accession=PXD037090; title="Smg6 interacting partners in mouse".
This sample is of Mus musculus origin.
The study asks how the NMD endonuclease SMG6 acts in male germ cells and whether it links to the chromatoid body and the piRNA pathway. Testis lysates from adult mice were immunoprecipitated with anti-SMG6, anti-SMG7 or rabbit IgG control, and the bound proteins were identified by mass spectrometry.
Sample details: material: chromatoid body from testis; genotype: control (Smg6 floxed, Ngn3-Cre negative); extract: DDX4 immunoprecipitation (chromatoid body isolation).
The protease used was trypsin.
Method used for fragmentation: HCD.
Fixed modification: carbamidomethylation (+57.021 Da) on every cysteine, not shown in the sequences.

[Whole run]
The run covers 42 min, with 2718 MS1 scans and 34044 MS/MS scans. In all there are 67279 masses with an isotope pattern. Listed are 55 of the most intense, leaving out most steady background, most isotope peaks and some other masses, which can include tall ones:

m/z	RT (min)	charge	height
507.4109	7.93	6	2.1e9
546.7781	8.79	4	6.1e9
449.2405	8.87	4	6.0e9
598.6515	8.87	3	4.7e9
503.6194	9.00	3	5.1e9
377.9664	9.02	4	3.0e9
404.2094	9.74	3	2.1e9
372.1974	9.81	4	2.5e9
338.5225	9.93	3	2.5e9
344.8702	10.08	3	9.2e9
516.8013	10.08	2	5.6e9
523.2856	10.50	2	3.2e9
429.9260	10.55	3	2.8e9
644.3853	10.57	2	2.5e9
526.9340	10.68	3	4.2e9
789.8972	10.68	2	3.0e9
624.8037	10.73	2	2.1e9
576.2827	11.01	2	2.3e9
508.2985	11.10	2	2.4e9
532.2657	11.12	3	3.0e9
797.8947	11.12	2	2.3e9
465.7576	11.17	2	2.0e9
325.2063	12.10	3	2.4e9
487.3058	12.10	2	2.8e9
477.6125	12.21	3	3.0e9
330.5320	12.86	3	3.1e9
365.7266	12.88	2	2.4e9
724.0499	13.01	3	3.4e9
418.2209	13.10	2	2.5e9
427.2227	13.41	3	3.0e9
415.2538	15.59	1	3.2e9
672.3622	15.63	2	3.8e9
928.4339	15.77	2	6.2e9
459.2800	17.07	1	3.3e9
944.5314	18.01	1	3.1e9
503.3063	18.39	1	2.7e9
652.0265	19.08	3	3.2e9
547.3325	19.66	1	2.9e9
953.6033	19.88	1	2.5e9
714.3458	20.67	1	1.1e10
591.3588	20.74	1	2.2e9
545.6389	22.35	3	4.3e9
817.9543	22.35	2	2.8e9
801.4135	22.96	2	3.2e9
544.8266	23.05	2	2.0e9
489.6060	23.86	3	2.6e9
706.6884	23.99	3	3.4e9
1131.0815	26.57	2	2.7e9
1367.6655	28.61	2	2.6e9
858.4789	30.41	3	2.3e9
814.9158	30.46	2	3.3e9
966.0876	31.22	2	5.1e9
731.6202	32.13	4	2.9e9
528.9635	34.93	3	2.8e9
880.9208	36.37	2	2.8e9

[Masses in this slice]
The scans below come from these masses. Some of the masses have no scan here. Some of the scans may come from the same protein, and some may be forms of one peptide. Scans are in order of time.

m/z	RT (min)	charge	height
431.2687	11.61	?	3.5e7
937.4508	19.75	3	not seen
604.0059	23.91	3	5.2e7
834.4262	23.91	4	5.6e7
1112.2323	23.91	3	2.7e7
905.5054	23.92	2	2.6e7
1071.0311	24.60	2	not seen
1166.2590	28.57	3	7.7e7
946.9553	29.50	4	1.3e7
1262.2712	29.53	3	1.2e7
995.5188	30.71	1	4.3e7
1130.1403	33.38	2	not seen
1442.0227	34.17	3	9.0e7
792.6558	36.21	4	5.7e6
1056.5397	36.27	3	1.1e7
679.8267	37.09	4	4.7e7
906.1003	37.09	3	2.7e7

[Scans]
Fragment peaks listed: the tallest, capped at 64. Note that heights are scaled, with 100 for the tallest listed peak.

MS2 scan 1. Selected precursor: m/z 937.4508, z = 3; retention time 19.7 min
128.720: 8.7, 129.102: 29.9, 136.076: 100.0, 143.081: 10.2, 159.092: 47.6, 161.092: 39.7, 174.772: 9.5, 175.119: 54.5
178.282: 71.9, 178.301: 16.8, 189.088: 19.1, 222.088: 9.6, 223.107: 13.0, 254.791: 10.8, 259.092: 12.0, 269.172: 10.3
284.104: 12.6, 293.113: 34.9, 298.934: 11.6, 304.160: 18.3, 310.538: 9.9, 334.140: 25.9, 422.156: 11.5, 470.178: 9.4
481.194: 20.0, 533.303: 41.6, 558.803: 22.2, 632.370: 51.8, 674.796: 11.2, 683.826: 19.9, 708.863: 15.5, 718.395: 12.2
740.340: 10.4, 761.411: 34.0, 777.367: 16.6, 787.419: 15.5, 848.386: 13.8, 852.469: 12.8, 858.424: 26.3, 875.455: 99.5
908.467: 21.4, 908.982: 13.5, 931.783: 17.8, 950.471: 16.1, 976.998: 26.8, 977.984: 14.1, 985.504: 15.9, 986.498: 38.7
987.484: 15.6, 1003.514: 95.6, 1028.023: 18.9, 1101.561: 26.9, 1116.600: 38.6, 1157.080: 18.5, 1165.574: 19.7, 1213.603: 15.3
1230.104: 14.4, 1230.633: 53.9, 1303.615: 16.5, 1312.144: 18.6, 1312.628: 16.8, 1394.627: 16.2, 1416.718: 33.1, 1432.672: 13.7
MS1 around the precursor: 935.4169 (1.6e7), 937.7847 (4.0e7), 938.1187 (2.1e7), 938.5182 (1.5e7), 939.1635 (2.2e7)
Marked peaks: 175.119 y1, 304.160 y2, 533.303 y4, 632.370 y5, 761.411 y6, 875.455 y7, 1003.514 y8, 1116.600 y9, 558.803 y9 2+, 1230.633 y10, 1416.718 y11, 708.863 y11 2+, 908.467 y15 2+, 976.998 y16 2+, 1165.574 y19 2+, 1230.104 y20 2+, 189.088 b2, 481.194 b4, 1394.627 b12, 858.424 y7-NH3, 985.504 y8-H2O, 986.498 y8-NH3, 1213.603 y10-NH3, 334.140 b3-H2O, 161.092 a2, 931.783 prec-NH3 3+, 259.092 int(EE), 293.113 int(YE), 422.156 int(YEE), 136.076 imm(Y), 159.092 imm(W)
Ranked matches:
* TSYEEFTHKDGVWNLQNEVTKER (very strong)
Source protein: Pre-mRNA-processing-splicing factor 8 (Prpf8, Q99PV0)

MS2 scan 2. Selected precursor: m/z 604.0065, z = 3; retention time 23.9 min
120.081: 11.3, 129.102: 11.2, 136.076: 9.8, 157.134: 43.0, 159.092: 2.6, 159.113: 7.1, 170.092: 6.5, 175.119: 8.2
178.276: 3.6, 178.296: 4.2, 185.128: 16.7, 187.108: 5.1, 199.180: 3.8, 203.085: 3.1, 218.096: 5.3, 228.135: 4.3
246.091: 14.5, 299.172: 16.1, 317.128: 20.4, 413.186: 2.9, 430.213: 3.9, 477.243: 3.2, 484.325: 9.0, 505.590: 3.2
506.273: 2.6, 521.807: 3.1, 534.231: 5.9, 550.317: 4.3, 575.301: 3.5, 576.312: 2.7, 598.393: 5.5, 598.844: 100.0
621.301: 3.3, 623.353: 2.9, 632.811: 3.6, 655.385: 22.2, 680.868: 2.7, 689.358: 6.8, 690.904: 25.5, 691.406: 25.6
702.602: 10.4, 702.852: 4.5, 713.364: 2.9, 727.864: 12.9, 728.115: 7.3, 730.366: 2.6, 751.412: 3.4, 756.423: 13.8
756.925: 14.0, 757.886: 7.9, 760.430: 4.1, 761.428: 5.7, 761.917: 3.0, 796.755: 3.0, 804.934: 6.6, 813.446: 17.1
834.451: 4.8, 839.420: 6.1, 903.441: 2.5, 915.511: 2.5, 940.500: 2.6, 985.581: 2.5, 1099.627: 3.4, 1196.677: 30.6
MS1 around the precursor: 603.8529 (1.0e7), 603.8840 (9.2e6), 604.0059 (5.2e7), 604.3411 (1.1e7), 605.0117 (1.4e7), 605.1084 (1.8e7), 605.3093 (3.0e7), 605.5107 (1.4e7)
Marked peaks: 175.119 y1, 484.325 y4, 760.430 y6, 985.581 y8, 521.807 y9 2+, 1099.627 y10, 550.317 y10 2+, 1196.677 y11, 598.844 y11 2+, 655.385 y12 2+, 690.904 y13 2+, 756.423 y14 2+, 813.446 y15 2+, 185.128 b2, 299.172 b3, 430.213 b4, 804.934 y15-NH3 2+, 413.186 b4-NH3, 157.134 a2, 203.085 int(MA), 218.096 int(NM-CO), 228.135 int(LN), 246.091 int(NM), 317.128 int(NMA), 120.081 imm(F), 691.406 y13 2+ 13C, 756.925 y14 2+ 13C
Ranked matches:
* ALNMAIPGGPKFEPLVR (very strong)
Source protein: Pre-mRNA-processing-splicing factor 8 (Prpf8, Q99PV0)

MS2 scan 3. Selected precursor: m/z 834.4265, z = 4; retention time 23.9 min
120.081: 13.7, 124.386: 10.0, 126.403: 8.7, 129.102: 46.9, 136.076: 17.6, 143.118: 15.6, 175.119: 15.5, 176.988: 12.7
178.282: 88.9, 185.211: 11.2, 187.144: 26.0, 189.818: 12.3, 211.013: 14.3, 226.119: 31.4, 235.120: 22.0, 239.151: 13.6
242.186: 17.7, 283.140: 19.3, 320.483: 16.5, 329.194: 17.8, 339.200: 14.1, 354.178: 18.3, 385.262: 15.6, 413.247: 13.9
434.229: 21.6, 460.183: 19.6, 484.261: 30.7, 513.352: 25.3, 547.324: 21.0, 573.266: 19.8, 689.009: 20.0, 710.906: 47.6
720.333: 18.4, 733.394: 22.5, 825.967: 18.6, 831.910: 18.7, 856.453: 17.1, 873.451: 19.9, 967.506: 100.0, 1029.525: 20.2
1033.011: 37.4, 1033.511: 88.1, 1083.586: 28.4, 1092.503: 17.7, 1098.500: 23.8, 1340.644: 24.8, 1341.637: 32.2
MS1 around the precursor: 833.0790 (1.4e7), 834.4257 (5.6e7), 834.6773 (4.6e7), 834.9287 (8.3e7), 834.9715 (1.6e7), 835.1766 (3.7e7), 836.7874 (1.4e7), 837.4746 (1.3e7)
Marked peaks: 175.119 y1, 434.229 y4, 547.324 y5, 733.394 y6, 967.506 y8, 484.261 y8 2+, 1341.637 y12, 1033.011 y19 2+, 689.009 y19 3+, 873.451 b7, 1029.525 b9, 1083.586 b20 2+, 187.144 a2, 283.140 int(QPG), 339.200 int(LQP), 354.178 int(PGQA), 1033.511 y19 2+ 13C
Ranked matches:
* TLKCELQVGLQPGQAEQLTASDPHWLTTGR (strong)
Source protein: Damage-control phosphatase ARMT1 (Armt1, A6H630)

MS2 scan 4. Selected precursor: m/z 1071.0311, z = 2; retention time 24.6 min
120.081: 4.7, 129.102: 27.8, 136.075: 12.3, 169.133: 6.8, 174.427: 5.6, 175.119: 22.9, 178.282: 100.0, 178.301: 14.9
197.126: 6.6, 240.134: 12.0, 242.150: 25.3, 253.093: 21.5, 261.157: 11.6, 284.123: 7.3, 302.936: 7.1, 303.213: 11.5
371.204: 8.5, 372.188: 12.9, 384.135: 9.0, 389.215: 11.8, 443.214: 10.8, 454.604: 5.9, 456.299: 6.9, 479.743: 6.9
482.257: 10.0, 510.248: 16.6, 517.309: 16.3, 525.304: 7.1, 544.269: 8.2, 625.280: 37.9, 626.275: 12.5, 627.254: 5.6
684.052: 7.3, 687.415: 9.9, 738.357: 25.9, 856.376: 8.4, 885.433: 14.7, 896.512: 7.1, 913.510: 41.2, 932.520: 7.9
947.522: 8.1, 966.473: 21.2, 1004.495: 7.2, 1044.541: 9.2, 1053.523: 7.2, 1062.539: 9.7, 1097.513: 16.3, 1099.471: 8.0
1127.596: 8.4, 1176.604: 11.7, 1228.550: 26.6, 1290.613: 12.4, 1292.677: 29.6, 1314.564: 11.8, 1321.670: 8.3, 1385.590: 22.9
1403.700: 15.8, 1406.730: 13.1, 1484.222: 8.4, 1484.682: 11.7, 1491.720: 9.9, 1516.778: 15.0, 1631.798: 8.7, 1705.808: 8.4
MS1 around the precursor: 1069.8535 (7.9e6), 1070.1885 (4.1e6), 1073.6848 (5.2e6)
Marked peaks: 261.157 y2, 389.215 y3, 517.309 y4, 687.415 y6, 913.510 y8, 1044.541 y9, 1290.613 y11, 1403.700 y12, 1516.778 y13, 1631.798 y14, 242.150 b3, 510.248 b5, 625.280 b6, 738.357 b7, 966.473 b9, 1097.513 b10, 1228.550 b11, 129.102 y1-H2O, 371.204 y3-H2O, 372.188 y3-NH3, 482.257 a5, 284.123 int(PEG), 384.135 int(MHD), 525.304 int(PEGIK)
Ranked matches:
* AAVMHDILDMMPEGIKQNK (very strong)
Source protein: Pre-mRNA-processing-splicing factor 8 (Prpf8, Q99PV0)

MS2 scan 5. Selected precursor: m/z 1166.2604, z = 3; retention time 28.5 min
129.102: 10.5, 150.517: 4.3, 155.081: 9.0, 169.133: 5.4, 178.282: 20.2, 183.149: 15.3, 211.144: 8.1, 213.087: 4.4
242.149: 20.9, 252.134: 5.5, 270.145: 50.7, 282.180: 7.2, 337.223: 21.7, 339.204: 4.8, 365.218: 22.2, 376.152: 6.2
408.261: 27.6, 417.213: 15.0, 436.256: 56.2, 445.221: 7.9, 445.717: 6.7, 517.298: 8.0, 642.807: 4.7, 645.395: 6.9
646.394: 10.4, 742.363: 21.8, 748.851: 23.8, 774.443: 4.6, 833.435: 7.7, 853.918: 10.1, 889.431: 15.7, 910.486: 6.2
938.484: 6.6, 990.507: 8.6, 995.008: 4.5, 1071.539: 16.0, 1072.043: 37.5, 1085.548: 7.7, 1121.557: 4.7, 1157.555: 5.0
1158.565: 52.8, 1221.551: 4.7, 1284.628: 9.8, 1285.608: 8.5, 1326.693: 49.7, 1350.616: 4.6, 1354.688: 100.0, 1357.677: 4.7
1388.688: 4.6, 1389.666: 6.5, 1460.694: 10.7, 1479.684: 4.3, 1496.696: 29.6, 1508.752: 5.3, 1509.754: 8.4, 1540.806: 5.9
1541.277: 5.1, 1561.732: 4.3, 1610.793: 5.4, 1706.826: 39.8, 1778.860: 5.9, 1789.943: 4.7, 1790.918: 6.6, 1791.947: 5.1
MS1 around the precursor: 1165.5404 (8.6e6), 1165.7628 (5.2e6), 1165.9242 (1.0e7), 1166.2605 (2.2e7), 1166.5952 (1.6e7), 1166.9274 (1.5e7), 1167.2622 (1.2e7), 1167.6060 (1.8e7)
Marked peaks: -
Ranked matches: unassigned

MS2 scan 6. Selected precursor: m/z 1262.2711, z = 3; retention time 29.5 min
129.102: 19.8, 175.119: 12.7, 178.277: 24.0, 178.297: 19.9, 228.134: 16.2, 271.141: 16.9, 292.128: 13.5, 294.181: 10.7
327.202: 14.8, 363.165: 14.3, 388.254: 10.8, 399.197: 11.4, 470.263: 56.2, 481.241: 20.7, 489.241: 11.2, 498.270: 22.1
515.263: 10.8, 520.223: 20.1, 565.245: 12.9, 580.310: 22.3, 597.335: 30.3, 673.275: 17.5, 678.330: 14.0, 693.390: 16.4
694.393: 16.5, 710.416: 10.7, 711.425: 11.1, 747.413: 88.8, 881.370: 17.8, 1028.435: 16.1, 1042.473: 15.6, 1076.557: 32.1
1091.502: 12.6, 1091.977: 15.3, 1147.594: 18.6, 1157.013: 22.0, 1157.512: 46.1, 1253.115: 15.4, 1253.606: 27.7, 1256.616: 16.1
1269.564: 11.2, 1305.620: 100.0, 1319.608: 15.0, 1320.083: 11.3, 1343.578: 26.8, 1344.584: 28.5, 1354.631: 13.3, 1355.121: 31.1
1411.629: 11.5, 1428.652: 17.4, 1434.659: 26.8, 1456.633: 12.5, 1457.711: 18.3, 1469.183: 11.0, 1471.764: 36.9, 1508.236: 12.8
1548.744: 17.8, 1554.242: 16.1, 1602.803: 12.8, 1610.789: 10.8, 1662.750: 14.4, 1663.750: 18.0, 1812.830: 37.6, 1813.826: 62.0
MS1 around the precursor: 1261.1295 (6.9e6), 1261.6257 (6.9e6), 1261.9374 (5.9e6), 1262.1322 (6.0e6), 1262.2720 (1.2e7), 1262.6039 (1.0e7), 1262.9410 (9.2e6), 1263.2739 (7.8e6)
Marked peaks: 388.254 y3, 1076.557 y9, 1147.594 y10, 1471.764 y13, 1602.803 y14, 673.275 b5, 881.370 b7, 1028.435 b8, 1428.652 b11, 1662.750 b13, 1091.502 b17 2+, 1157.013 b18 2+, 1269.564 b20 2+, 1354.631 b22 2+, 129.102 y1-H2O, 1157.512 b18 2+ 13C, 1355.121 b22 2+ 13C, 1663.750 b13 13C
Ranked matches:
* WAYHDHAFWTLPHPYCVMPQVAPDLYAELQK isolated at M+1 (strong)
Source protein: Damage-control phosphatase ARMT1 (Armt1, A6H630)

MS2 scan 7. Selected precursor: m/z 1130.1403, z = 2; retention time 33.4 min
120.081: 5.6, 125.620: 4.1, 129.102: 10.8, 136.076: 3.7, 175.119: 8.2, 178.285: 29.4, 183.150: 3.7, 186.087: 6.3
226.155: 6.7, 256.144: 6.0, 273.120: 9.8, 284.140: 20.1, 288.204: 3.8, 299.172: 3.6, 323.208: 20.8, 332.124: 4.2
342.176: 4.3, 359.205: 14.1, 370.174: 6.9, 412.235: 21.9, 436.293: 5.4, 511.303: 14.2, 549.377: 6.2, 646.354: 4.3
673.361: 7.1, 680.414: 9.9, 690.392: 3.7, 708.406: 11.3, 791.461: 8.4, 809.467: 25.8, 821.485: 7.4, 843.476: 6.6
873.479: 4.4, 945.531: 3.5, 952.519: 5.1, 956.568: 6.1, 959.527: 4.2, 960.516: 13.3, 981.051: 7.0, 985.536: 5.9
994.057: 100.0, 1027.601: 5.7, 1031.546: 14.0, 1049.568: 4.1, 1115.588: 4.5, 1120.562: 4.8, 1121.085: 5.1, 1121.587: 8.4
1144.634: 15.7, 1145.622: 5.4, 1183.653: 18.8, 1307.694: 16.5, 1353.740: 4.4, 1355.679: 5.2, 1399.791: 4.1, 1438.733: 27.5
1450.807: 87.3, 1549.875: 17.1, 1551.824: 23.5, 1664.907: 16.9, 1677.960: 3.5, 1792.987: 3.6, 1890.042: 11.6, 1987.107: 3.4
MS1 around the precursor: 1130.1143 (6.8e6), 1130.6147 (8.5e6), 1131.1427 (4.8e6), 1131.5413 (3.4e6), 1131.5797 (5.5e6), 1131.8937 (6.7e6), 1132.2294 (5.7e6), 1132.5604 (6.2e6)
Marked peaks: 175.119 y1, 288.204 y2, 985.536 y8, 1183.653 y10, 1353.740 y12, 1450.807 y13, 1549.875 y14, 1677.960 y15, 981.051 y17 2+, 186.087 b2, 299.172 b3, 809.467 b7, 791.461 b7-H2O, 945.531 b9-H2O, 412.235 int(PWK), 511.303 int(PWKV)
Ranked matches:
* ANIPWKVPGLPTPIENMILR (very strong)
Source protein: Pre-mRNA-processing-splicing factor 8 (Prpf8, Q99PV0)

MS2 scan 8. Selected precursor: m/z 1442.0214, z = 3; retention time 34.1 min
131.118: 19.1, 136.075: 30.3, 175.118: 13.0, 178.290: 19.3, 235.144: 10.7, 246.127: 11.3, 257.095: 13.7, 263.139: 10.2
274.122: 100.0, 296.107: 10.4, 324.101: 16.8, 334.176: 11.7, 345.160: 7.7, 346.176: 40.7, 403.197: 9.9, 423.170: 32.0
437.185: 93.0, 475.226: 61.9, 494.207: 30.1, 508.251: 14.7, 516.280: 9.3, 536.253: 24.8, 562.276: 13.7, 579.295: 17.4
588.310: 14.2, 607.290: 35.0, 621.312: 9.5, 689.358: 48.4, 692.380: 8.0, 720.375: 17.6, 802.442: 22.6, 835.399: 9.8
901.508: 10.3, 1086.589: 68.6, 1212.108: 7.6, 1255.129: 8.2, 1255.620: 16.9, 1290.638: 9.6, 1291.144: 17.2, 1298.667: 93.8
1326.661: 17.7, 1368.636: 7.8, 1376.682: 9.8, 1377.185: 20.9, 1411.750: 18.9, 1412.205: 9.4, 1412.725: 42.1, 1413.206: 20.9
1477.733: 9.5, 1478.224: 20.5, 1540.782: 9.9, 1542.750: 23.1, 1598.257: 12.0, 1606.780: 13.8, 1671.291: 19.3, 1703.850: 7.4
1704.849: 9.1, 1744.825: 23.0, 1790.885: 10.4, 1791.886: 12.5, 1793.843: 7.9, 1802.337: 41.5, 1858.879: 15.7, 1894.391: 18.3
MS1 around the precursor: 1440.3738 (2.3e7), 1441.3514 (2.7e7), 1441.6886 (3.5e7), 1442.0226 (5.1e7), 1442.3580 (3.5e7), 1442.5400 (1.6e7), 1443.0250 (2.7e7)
Marked peaks: 175.118 y1, 475.226 y4, 588.310 y5, 689.358 y6, 802.442 y7, 901.508 y8, 1086.589 y10, 1298.667 y12, 1411.750 y13, 1540.782 y14, 1703.850 y15, 1790.885 y16, 1255.129 y23 2+, 1290.638 y24 2+, 1376.682 y26 2+, 1412.205 y27 2+, 274.122 b2, 437.185 b3, 536.253 b4, 607.290 b5, 720.375 b6, 835.399 b7, 1598.257 y30-H2O 2+, 246.127 a2, 579.295 a5, 692.380 a6, 235.144 int(YV-CO), 263.139 int(YV), 296.107 int(CY-CO), 324.101 int(CY), 334.176 int(YVA), 423.170 int(CYV), 494.207 int(CYVA), 136.075 imm(Y), 1255.620 y23 2+ 13C, 1291.144 y24 2+ 13C, 1377.185 y26 2+ 13C, 1704.849 y15 13C, 1791.886 y16 13C
Ranked matches:
* LCYVALDFENEM(ox)ATAASSSSLEKSYELPDGQVITIGNER (very strong)
Source protein: Actin, alpha skeletal muscle (Acta1, P68134) (or a close relative)

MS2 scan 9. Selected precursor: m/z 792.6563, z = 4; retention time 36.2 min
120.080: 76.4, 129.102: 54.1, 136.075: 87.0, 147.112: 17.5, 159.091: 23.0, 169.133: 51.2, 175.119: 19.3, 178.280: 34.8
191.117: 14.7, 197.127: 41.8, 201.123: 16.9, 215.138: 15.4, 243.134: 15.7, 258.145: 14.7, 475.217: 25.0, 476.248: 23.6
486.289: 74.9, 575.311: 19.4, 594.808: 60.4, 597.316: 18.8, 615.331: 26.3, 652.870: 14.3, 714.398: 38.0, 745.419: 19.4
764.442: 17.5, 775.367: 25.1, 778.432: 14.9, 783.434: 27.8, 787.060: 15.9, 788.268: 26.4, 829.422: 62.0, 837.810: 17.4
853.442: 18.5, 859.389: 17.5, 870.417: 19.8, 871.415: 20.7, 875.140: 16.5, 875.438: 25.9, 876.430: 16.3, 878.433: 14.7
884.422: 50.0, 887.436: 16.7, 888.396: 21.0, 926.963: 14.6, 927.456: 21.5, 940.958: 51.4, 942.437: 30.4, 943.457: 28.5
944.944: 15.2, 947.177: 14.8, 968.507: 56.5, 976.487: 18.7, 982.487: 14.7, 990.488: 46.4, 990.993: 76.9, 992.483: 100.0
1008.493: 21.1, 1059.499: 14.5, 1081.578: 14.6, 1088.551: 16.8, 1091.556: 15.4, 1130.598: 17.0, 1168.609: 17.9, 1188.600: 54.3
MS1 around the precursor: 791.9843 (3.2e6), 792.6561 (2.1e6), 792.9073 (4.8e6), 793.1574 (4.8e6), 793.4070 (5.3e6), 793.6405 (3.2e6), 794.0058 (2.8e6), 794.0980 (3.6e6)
Marked peaks: 147.112 y1, 486.289 y4, 615.331 y5, 714.398 y6, 829.422 y7, 992.483 y8, 1091.556 y9, 1188.600 y10, 594.808 y10 2+, 476.248 b4, 575.311 b5, 745.419 b7, 884.422 b15 2+, 940.958 b16 2+, 990.488 b17 2+, 1088.551 b19 2+, 129.102 y1-H2O, 258.145 y2-H2O, 597.316 y5-H2O, 191.117 a2, 169.133 int(VP-CO), 197.127 int(VP), 215.138 int(IE-CO), 243.134 int(IE), 475.217 int(PVYD), 120.080 imm(F), 136.075 imm(Y), 990.993 b17 2+ 13C
Ranked matches:
* AFKEVGIEFMDLYSHLVPVYDVEPLEK (very strong)
Source protein: Pre-mRNA-processing-splicing factor 8 (Prpf8, Q99PV0)

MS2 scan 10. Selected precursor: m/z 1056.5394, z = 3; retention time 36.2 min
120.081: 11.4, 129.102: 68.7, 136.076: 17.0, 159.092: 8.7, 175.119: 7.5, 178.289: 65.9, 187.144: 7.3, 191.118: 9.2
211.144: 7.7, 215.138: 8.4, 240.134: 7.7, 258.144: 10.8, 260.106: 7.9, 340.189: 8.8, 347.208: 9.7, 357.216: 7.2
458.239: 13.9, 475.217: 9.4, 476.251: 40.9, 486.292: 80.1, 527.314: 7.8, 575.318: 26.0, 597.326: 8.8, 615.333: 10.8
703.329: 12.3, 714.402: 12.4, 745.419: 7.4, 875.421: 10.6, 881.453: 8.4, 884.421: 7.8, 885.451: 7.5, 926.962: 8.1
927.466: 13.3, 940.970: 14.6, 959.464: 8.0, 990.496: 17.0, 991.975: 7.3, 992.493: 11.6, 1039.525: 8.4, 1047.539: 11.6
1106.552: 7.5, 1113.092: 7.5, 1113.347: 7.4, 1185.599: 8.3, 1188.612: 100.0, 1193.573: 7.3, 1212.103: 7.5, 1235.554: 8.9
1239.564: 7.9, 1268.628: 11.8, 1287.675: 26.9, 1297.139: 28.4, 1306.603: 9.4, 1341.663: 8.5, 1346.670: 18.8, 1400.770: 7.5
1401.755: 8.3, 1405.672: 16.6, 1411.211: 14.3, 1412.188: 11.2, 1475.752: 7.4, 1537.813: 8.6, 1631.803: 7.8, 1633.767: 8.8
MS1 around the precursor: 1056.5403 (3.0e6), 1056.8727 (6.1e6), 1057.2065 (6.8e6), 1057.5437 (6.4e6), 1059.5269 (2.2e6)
The same neutral mass as scan 9, at another charge and at about the same time. Recurring here: that scan's b15 2+, b16 2+, b17 2+, y4, y5, y6, y8 and y10.
Marked peaks: 486.292 y4, 615.333 y5, 714.402 y6, 992.493 y8, 1188.612 y10, 1287.675 y11, 1400.770 y12, 1537.813 y13, 1212.103 y20 2+, 1268.628 y21 2+, 1297.139 y22 2+, 1346.670 y23 2+, 1411.211 y24 2+, 347.208 b3, 476.251 b4, 575.318 b5, 745.419 b7, 884.421 b15 2+, 940.970 b16 2+, 990.496 b17 2+, 1341.663 b23 2+, 129.102 y1-H2O, 258.144 y2-H2O, 597.326 y5-H2O, 885.451 y15-H2O 2+, 458.239 b4-H2O, 875.421 b15-H2O 2+, 191.118 a2, 211.144 int(PL), 340.189 int(EPL), 357.216 int(KEV), 475.217 int(PVYD), 703.329 int(PVYDVE), 120.081 imm(F), 136.076 imm(Y)
Ranked matches:
* AFKEVGIEFMDLYSHLVPVYDVEPLEK (very strong)
Source protein: Pre-mRNA-processing-splicing factor 8 (Prpf8, Q99PV0)

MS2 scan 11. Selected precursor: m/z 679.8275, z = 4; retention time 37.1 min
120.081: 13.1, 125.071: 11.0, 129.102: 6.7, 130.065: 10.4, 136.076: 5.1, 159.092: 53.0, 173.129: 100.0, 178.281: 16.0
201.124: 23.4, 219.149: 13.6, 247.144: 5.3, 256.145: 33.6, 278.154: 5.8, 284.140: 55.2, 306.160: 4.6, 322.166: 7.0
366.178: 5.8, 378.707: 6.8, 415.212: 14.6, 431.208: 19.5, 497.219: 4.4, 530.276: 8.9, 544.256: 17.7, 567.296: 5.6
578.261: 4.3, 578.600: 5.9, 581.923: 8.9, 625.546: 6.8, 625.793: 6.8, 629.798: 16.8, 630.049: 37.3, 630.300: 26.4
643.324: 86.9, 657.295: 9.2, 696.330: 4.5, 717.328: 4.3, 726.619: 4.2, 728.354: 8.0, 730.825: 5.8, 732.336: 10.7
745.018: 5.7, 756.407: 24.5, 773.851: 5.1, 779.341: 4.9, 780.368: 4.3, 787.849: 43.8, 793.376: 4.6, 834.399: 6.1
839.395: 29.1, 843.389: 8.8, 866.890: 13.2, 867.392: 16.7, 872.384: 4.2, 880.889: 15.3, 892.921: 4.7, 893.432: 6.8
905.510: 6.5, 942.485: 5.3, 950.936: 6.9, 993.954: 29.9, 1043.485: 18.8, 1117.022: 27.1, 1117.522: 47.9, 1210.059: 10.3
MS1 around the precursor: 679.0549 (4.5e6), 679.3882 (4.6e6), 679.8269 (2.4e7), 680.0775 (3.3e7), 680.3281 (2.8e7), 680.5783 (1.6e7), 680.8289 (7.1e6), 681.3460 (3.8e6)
Marked peaks: 278.154 y2, 415.212 y3, 544.256 y4, 643.324 y5, 322.166 y5 2+, 756.407 y6, 378.707 y6 2+, 942.485 y7, 843.389 y13 2+, 892.921 y14 2+, 993.954 y16 2+, 1043.485 y17 2+, 1117.022 y18 2+, 745.018 y18 3+, 1210.059 y19 2+, 839.395 y20 3+, 629.798 y20 4+, 201.124 b2, 129.102 y1-H2O, 173.129 a2, 219.149 int(FV-CO), 247.144 int(FV), 256.145 int(PW-CO), 284.140 int(PW), 366.178 int(VEH), 431.208 int(PWF), 497.219 int(VEHM), 530.276 int(PWFV), 732.336 int(PWFVSD), 120.081 imm(F), 159.092 imm(W), 630.049 y20 4+ 13C, 630.300 y20 4+ 13C2, 1117.522 y18 2+ 13C
Ranked matches:
* SIPWFVSDVTEHDFNWIVEHMK (very strong)
Source protein: Damage-control phosphatase ARMT1 (Armt1, A6H630)

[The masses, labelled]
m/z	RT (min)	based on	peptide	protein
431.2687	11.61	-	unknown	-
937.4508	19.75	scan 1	TSYEEFTHKDGVWNLQNEVTKER	Prpf8
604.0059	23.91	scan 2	ALNMAIPGGPKFEPLVR	Prpf8
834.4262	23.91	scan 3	TLKCELQVGLQPGQAEQLTASDPHWLTTGR	Armt1
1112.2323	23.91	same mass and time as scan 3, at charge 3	TLKCELQVGLQPGQAEQLTASDPHWLTTGR	Armt1
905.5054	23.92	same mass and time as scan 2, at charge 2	ALNMAIPGGPKFEPLVR	Prpf8
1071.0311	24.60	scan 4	AAVMHDILDMMPEGIKQNK	Prpf8
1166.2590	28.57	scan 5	unknown	-
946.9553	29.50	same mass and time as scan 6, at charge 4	WAYHDHAFWTLPHPYCVMPQVAPDLYAELQK isolated at M+1	Armt1
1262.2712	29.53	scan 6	WAYHDHAFWTLPHPYCVMPQVAPDLYAELQK isolated at M+1	Armt1
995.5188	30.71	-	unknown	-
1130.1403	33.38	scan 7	ANIPWKVPGLPTPIENMILR	Prpf8
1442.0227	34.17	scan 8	LCYVALDFENEM(ox)ATAASSSSLEKSYELPDGQVITIGNER	Acta1 (or a close relative)
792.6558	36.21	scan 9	AFKEVGIEFMDLYSHLVPVYDVEPLEK	Prpf8
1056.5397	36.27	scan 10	AFKEVGIEFMDLYSHLVPVYDVEPLEK	Prpf8
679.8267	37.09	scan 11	SIPWFVSDVTEHDFNWIVEHMK	Armt1
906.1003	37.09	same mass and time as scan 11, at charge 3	SIPWFVSDVTEHDFNWIVEHMK	Armt1

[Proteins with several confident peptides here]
- Scans 1, 2, 4, 7, 9 and 10: 5 peptides of Pre-mRNA-processing-splicing factor 8 (Prpf8, Q99PV0). These scans cover residues 268-284, 687-705, 722-741, 890-916 and 1202-1224 of its 2335 residues.
- Scans 3, 6 and 11: 3 peptides of Damage-control phosphatase ARMT1 (Armt1, A6H630). These scans cover residues 282-303, 326-356 and 400-429 of its 439 residues.